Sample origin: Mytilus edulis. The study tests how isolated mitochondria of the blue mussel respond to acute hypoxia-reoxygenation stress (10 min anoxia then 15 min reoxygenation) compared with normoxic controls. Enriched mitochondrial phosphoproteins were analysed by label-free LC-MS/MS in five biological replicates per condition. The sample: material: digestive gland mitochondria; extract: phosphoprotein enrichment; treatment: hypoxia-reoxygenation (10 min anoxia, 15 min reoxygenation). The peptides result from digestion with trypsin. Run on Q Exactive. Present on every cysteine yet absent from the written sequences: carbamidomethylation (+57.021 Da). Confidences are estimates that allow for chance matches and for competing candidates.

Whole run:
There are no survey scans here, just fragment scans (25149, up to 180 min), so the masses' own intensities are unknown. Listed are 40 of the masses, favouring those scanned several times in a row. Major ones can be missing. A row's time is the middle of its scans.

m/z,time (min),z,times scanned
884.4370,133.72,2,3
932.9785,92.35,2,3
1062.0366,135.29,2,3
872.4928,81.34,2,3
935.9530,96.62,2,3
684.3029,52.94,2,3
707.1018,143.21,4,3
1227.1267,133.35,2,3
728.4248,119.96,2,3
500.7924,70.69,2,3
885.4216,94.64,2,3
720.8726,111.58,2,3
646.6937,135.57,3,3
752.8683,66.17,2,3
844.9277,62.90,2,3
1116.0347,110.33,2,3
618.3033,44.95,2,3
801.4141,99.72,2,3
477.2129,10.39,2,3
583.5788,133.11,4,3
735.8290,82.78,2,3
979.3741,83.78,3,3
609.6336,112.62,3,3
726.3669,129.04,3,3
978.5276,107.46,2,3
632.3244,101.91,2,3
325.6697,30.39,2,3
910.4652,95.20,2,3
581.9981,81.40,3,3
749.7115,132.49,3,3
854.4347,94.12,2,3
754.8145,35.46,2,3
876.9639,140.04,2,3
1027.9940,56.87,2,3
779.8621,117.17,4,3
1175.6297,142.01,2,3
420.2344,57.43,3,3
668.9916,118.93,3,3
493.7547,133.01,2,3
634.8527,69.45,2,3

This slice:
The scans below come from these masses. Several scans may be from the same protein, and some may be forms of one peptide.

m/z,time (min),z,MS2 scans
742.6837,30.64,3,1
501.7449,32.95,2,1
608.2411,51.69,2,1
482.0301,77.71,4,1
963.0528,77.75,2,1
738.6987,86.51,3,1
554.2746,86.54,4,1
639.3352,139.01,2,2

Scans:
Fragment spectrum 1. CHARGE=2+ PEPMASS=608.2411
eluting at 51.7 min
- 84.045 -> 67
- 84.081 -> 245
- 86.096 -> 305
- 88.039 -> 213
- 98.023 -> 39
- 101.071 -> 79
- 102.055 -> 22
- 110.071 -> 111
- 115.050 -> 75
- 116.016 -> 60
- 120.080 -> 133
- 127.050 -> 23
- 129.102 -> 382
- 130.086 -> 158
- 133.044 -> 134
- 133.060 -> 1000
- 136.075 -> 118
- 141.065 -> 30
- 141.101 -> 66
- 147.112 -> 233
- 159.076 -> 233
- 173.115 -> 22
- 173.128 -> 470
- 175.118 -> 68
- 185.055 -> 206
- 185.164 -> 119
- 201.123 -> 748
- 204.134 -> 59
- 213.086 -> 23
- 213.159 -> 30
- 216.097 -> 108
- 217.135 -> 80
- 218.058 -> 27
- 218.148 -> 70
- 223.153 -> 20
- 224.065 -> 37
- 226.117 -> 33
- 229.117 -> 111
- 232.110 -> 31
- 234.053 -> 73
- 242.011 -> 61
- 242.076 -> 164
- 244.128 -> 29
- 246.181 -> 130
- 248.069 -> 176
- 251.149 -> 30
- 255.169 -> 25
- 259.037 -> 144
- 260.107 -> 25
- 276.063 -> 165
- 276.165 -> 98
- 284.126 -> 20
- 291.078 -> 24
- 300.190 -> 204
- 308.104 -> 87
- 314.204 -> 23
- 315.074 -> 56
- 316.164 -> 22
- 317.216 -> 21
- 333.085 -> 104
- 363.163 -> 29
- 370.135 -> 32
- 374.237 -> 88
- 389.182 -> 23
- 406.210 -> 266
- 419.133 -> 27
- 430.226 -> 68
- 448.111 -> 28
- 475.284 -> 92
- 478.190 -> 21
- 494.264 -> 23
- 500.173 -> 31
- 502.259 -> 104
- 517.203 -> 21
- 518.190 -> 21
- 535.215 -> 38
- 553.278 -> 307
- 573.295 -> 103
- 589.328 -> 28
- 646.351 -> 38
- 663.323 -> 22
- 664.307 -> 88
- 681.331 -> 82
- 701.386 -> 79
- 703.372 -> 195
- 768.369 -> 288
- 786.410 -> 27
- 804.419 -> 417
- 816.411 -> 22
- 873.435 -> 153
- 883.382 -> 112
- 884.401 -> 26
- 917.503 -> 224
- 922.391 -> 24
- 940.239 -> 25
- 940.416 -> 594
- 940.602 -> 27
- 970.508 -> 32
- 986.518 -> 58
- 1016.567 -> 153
Putative peptide: DCGDSQFCVK (0.99)
Identified fragments: y1 (147.112) | y2 (246.181) | y3 (406.210) | y4 (553.278) | y5 (681.331) | y6 (768.369) | y8 (940.416) | b2 (276.063) | b3 (333.085) | b4 (448.111) | y1-H2O (129.102) | y1-NH3 (130.086) | y3-NH3 (389.182) | y5-NH3 (664.307) | b3-H2O (315.074) | a1 (88.039) | a2 (248.069) | SQF internal (363.163) | DSQF internal (478.190) | immonium Q-NH3 (84.045) | immonium K-NH3 (84.081) | immonium Q (101.071) | immonium F (120.080)

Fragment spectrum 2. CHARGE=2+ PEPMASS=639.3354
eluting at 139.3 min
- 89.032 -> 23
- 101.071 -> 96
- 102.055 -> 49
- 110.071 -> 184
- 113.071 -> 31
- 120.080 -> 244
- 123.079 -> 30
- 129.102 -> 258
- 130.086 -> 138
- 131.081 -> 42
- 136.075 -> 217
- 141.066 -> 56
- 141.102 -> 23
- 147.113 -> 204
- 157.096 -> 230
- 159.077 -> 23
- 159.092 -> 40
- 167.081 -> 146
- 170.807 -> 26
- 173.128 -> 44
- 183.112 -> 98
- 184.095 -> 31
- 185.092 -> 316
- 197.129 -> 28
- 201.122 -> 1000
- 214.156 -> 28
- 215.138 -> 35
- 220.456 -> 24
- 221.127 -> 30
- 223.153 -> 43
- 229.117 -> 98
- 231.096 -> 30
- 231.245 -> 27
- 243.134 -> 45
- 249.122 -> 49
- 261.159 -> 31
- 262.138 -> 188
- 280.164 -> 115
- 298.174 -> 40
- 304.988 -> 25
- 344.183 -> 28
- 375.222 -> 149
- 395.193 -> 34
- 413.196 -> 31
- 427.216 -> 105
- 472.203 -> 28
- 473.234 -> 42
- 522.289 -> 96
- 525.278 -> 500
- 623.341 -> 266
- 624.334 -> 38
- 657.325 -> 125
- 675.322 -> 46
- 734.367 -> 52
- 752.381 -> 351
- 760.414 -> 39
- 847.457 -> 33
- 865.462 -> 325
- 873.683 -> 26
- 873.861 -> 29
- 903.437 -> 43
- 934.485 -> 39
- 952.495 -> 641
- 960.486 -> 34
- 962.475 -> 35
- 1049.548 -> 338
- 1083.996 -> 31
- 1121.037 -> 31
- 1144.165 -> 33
Putative peptide: unidentified

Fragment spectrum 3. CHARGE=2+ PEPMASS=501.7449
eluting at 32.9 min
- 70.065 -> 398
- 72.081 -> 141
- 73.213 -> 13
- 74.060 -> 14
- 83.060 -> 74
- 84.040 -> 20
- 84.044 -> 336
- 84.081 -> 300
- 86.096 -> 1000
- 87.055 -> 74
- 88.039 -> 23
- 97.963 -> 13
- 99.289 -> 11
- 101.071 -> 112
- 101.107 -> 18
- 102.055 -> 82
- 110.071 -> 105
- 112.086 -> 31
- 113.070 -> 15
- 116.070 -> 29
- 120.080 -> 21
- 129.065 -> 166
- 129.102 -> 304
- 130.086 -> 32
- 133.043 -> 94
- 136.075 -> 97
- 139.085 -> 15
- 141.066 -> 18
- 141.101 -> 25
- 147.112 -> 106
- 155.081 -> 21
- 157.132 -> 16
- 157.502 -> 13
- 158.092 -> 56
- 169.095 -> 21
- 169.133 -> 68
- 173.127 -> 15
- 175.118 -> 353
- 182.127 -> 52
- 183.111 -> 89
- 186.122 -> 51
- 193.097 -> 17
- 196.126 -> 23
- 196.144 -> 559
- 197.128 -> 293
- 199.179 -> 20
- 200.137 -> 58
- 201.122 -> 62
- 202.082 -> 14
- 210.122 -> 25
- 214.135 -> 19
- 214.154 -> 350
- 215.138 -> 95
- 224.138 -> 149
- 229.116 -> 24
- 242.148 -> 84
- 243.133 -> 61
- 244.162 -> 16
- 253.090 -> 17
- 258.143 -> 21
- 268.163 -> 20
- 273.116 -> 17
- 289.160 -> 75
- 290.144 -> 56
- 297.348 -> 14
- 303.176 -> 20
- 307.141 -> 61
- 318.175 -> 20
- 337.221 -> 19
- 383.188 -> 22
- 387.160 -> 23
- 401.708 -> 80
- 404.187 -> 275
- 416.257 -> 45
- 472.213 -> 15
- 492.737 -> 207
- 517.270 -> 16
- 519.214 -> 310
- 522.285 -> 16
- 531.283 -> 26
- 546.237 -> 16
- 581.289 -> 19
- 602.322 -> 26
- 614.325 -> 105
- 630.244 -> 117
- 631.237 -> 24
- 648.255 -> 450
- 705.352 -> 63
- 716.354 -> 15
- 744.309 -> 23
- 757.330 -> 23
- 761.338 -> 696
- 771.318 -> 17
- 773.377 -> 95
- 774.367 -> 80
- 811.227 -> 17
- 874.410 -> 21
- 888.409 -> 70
Putative peptide: QILEDNDR (0.99)
Identified fragments: y1 (175.118) | y2 (290.144) | y3 (404.187) | y4 (519.214) | y5 (648.255) | y6 (761.338) | b2 (242.148) | y1-NH3 (158.092) | y2-NH3 (273.116) | y3-NH3 (387.160) | y5-H2O (630.244) | y6-NH3 (744.309) | b2-H2O (224.138) | b3-H2O (337.221) | b5-H2O (581.289) | a1 (101.071) | a2 (214.154) | precursor-H2O++ (492.737) | LE-CO internal (215.138) | LE internal (243.133) | immonium E-H2O (84.044) | immonium L/I (86.096) | immonium N (87.055) | immonium D (88.039) | immonium E (102.055) | immonium R-NH3 (112.086)
Another precursor seems to contribute: LDGNADLQR, charge 2, m/z 501.25; its peaks: b2 (229.116) | y2 (303.176) | y3 (416.257) | y4 (531.283) | y5 (602.322) | y8 (888.409)

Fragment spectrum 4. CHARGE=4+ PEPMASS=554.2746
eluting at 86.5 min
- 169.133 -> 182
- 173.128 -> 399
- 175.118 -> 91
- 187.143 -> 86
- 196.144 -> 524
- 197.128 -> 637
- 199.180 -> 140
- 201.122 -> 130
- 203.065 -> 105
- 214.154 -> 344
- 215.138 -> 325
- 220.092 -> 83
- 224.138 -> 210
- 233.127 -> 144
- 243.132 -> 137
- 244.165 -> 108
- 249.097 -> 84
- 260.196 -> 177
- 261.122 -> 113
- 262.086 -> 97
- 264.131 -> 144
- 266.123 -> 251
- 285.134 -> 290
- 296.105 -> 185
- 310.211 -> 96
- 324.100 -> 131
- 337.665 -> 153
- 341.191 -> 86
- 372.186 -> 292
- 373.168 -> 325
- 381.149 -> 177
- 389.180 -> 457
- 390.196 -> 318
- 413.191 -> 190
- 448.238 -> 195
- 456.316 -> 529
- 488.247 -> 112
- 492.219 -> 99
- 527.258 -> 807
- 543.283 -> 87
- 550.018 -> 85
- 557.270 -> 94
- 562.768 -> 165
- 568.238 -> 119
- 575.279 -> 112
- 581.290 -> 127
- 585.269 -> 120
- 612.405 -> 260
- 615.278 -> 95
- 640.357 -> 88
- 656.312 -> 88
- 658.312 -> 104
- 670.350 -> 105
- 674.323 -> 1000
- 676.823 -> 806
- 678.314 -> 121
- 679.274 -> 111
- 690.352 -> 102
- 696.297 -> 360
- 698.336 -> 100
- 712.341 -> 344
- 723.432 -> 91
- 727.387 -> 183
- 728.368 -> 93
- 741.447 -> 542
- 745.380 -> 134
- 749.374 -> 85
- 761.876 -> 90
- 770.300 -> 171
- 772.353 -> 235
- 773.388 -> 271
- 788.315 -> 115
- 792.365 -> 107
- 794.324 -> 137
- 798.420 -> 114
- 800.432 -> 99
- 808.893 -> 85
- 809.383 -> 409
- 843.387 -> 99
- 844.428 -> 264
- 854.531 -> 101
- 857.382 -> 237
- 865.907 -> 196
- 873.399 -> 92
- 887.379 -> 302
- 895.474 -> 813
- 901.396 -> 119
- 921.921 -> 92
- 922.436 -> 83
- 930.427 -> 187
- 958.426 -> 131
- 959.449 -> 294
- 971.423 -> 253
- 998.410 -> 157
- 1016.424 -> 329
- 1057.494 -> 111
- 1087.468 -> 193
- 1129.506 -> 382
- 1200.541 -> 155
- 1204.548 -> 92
Putative peptide: QILEDNDRGTIDAVFHQDK (0.99)
Identified fragments: y3 (390.196) | y4 (527.258) | y4++ (264.131) | y5 (674.323) | y5++ (337.665) | y6 (773.388) | y7 (844.428) | y8 (959.449) | y15++ (865.907) | y16++ (930.427) | y17+++ (658.312) | y3-H2O (372.186) | y3-NH3 (373.168) | y5-H2O (656.312) | y15-NH3++ (857.382) | y16-NH3++ (921.921) | b2-H2O (224.138) | b5-H2O (581.290) | b10-H2O++ (562.768) | b12-H2O++ (676.823) | b13-H2O++ (712.341) | b14-H2O++ (761.876) | a2 (214.154) | precursor-NH3++++ (550.018) | HQD internal (381.149) | FHQ internal (413.191)

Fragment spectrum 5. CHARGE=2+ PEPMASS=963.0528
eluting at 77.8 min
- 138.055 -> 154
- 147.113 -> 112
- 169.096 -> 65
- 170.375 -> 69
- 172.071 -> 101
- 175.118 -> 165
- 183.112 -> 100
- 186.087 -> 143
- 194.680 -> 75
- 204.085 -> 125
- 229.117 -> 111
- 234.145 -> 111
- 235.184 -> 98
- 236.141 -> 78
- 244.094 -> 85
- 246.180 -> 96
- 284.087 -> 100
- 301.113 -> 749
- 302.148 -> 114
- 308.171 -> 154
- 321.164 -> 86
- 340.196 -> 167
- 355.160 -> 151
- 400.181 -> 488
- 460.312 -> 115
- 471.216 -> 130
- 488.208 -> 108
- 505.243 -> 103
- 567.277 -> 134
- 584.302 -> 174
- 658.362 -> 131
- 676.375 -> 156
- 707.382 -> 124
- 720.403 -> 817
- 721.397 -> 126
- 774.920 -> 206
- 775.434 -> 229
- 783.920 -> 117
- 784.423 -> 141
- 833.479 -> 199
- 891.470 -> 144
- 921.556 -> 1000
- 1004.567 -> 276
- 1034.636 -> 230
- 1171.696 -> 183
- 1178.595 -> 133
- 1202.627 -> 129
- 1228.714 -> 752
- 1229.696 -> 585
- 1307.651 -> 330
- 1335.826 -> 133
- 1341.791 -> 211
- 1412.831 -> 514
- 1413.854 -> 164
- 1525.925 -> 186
Putative peptide: GNEVIAIGHLPGAHVTIVK (0.99)
Identified fragments: y1 (147.113) | y2 (246.180) | y4 (460.312) | y9 (921.556) | y10 (1034.636) | y11 (1171.696) | y12 (1228.714) | y13 (1341.791) | y14 (1412.831) | y15 (1525.925) | b2 (172.071) | b3 (301.113) | b4 (400.181) | b6 (584.302) | b9 (891.470) | b10 (1004.567) | b16++ (783.920) | b3-NH3 (284.087) | b6-NH3 (567.277) | b16-H2O++ (774.920) | EV internal (229.117) | NE internal (244.094) | IGH internal (308.171) | b16++ isotope (784.423)

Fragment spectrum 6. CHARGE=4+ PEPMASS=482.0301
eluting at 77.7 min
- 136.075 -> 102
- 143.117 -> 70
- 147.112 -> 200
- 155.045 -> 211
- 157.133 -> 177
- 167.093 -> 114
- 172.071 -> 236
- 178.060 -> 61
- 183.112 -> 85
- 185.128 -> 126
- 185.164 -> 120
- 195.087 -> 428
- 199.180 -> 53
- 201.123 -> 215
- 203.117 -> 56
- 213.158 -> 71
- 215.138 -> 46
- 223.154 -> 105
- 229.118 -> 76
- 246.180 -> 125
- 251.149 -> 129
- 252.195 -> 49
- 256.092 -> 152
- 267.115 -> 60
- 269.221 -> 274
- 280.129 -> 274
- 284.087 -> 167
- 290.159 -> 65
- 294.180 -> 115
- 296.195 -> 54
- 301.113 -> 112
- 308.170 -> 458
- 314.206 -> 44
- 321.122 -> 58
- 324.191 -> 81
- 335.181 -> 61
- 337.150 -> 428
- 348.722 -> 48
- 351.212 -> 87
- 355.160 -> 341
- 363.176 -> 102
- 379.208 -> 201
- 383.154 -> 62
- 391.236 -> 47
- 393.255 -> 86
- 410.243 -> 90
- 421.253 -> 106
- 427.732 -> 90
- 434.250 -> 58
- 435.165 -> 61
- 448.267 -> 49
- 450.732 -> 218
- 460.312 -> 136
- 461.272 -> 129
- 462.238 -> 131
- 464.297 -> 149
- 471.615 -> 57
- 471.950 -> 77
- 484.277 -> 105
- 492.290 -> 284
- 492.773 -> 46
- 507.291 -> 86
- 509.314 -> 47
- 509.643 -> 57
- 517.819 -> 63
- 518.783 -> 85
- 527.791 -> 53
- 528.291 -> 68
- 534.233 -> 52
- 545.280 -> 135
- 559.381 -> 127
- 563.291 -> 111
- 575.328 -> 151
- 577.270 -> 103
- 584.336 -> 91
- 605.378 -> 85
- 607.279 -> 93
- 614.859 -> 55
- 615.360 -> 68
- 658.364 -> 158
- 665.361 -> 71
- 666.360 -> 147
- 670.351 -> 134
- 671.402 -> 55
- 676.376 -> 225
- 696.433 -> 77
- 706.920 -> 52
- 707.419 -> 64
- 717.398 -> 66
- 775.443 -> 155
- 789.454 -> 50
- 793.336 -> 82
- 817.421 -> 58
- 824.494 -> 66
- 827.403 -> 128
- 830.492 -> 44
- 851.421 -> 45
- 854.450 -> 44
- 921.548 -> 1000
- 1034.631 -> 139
The same neutral mass as scan 5, in a different charge state and at about the same time. Recurring here: that scan's b2, b3, y1, y2, y4, y9 and y10.
Putative peptide: GNEVIAIGHLPGAHVTIVK (0.99)
Identified fragments: y1 (147.112) | y2 (246.180) | y4 (460.312) | y5 (559.381) | y6 (696.433) | y6++ (348.722) | y8 (824.494) | y9 (921.548) | y10 (1034.631) | y10++ (517.819) | y11+++ (391.236) | y12++ (614.859) | y12+++ (410.243) | y13++ (671.402) | y14++ (706.920) | y14+++ (471.615) | y15+++ (509.314) | b2 (172.071) | b3 (301.113) | b2-NH3 (155.045) | b3-NH3 (284.087) | b4-NH3 (383.154) | VTI-H2O internal (296.195) | IGH internal (308.170) | VTI internal (314.206) | PGAH internal (363.176) | AIGH internal (379.208) | IGHL internal (421.253) | PGAHVT internal (563.291) | y14+++ isotope (471.950) | y15+++ isotope (509.643) | y12++ isotope (615.360) | y14++ isotope (707.419)

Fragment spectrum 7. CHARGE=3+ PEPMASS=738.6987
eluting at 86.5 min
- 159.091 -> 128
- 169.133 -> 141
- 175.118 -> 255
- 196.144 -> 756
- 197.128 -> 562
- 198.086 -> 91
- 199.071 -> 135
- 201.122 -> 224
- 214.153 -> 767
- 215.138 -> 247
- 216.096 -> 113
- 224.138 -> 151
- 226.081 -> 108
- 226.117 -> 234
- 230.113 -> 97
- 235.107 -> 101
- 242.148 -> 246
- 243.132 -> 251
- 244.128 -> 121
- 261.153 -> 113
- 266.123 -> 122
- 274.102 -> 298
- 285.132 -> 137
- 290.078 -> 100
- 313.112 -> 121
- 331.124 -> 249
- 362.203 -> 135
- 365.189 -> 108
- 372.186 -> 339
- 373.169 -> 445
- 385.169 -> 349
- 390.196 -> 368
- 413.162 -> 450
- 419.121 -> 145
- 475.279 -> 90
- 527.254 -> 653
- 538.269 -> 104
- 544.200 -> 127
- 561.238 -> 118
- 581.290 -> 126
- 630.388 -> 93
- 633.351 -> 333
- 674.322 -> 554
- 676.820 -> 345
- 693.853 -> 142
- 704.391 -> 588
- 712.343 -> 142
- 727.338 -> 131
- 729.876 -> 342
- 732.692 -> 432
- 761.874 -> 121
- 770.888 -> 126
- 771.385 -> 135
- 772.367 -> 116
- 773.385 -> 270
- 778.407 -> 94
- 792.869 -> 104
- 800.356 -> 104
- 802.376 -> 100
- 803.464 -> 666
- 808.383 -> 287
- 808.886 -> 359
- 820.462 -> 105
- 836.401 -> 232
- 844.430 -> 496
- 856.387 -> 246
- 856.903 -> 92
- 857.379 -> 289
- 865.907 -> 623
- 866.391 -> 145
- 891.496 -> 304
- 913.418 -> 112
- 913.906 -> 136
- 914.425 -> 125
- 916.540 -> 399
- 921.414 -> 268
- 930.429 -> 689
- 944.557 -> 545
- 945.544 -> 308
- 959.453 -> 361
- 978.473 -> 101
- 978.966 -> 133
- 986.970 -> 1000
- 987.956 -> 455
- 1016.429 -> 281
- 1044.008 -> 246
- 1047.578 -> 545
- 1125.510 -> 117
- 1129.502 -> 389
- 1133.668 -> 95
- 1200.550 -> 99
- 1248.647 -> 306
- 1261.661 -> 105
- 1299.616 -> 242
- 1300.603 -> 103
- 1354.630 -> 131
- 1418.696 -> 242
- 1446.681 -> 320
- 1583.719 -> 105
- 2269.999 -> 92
Same neutral mass as scan 4, in a different charge state and at about the same time. The peaks in common include scan 4's y3, y4, y5, y6, y7, y8, y15++ and y16++.
Putative peptide: QILEDNDRGTIDAVFHQDK (0.99)
Identified fragments: y3 (390.196) | y4 (527.254) | y5 (674.322) | y6 (773.385) | y7 (844.430) | y8 (959.453) | y12++ (693.853) | y14++ (808.383) | y15++ (865.907) | y16++ (930.429) | y17++ (986.970) | b2 (242.148) | b14++ (770.888) | y2-H2O (244.128) | y3-H2O (372.186) | y3-NH3 (373.169) | y15-H2O++ (856.903) | y15-NH3++ (857.379) | y16-H2O++ (921.414) | y17-NH3++ (978.473) | b2-H2O (224.138) | b5-H2O (581.290) | b10-NH3 (1125.510) | b12-H2O++ (676.820) | b13-H2O++ (712.343) | b14-H2O++ (761.874) | a2 (214.153) | precursor-H2O+++ (732.692) | b14++ isotope (771.385) | y14++ isotope (808.886) | y17-NH3++ isotope (978.966)
Another precursor seems to contribute: QSDVMIVAGTLTNK, charge 2, m/z 738.89; its peaks: b2 (216.096) | y2 (261.153) | b3 (331.124) | y3 (362.203) | y6 (633.351) | y7 (704.391) | y9 (916.540) | y10 (1047.578)

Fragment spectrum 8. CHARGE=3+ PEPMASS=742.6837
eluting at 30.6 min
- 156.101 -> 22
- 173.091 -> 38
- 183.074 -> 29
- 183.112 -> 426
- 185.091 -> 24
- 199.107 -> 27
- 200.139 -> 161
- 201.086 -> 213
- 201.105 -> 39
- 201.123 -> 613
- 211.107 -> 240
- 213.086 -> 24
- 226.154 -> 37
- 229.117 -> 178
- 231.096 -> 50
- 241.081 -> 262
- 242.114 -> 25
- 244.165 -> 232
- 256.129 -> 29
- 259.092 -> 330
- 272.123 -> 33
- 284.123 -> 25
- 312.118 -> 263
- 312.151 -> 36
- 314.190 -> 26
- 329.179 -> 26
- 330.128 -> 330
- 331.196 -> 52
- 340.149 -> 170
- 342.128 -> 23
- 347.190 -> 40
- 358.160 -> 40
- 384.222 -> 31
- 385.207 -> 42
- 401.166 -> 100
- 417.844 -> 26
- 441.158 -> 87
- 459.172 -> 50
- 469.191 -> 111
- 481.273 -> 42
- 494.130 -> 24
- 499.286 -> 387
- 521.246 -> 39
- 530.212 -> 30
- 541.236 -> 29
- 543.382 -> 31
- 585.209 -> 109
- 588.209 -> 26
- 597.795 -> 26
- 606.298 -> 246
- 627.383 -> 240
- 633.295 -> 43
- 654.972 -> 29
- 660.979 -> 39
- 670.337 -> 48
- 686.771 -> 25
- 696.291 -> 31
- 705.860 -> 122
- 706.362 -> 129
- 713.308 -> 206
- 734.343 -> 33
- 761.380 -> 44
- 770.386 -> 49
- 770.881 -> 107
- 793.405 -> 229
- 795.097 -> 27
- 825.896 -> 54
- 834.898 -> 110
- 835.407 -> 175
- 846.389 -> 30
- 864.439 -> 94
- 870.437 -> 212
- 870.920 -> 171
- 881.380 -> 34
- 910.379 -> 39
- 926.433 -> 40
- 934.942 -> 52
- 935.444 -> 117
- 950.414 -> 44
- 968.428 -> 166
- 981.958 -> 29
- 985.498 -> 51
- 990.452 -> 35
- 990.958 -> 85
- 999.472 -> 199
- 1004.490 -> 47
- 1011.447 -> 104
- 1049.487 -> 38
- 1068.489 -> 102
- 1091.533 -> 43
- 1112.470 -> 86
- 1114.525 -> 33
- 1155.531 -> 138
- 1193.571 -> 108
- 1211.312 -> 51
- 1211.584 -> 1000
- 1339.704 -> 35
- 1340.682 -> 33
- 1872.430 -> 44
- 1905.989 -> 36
Putative peptide: EVEEAEEAKPEDQDKPASPK (0.99)
Identified fragments: y2 (244.165) | y3 (331.196) | y5 (499.286) | y6 (627.383) | y6++ (314.190) | y9 (985.498) | y10 (1114.525) | y11 (1211.584) | y11++ (606.298) | y12 (1339.704) | y12++ (670.337) | y13++ (705.860) | y14++ (770.386) | y15++ (834.898) | y16++ (870.437) | y17++ (934.942) | y18++ (999.472) | b2 (229.117) | b3 (358.160) | y2-H2O (226.154) | y4-H2O (384.222) | y4-NH3 (385.207) | y5-H2O (481.273) | y11-H2O (1193.571) | y11-NH3++ (597.795) | y14-H2O++ (761.380) | y15-H2O++ (825.896) | y17-NH3++ (926.433) | y18-H2O++ (990.452) | y18-NH3++ (990.958) | b2-H2O (211.107) | b3-H2O (340.149) | b4-H2O (469.191) | a2 (201.123) | EA-CO internal (173.091) | EA-H2O internal (183.074) | SP internal (185.091) | AK internal (200.139) | EA internal (201.086) | EE-CO internal (231.096) | EE-H2O internal (241.081) | PAS internal (256.129) | EE internal (259.092) | EEA-H2O internal (312.118) | EAK internal (329.179) | EEA internal (330.128) | PED internal (342.128) | AEEA internal (401.166) | EEAE internal (459.172) | PEDQD internal (585.209) | PEDQDK internal (713.308) | y13++ isotope (706.362) | y15++ isotope (835.407)

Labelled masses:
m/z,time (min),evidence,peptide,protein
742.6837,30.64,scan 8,EVEEAEEAKPEDQDKPASPK,a variant or close relative of NCAM (A0A8S3V2J9)
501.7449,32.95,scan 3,QILEDNDR,EMC1 (A0A8S3RR53)
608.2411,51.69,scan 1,DCGDSQFCVK,Protein sleepless (A0A8S3V218)
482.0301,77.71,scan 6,GNEVIAIGHLPGAHVTIVK,EMC1 (A0A8S3RR53)
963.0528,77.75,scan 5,GNEVIAIGHLPGAHVTIVK,EMC1 (A0A8S3RR53)
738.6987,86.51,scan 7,QILEDNDRGTIDAVFHQDK,EMC1 (A0A8S3RR53)
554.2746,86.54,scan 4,QILEDNDRGTIDAVFHQDK,EMC1 (A0A8S3RR53)
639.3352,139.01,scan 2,not assigned,-

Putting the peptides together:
- Scans 3, 4, 5, 6 and 7: 3 peptides of EMC1 (MEDL_25036, A0A8S3RR53). These scans cover residues 46-64 and 149-167 of its 1463 residues.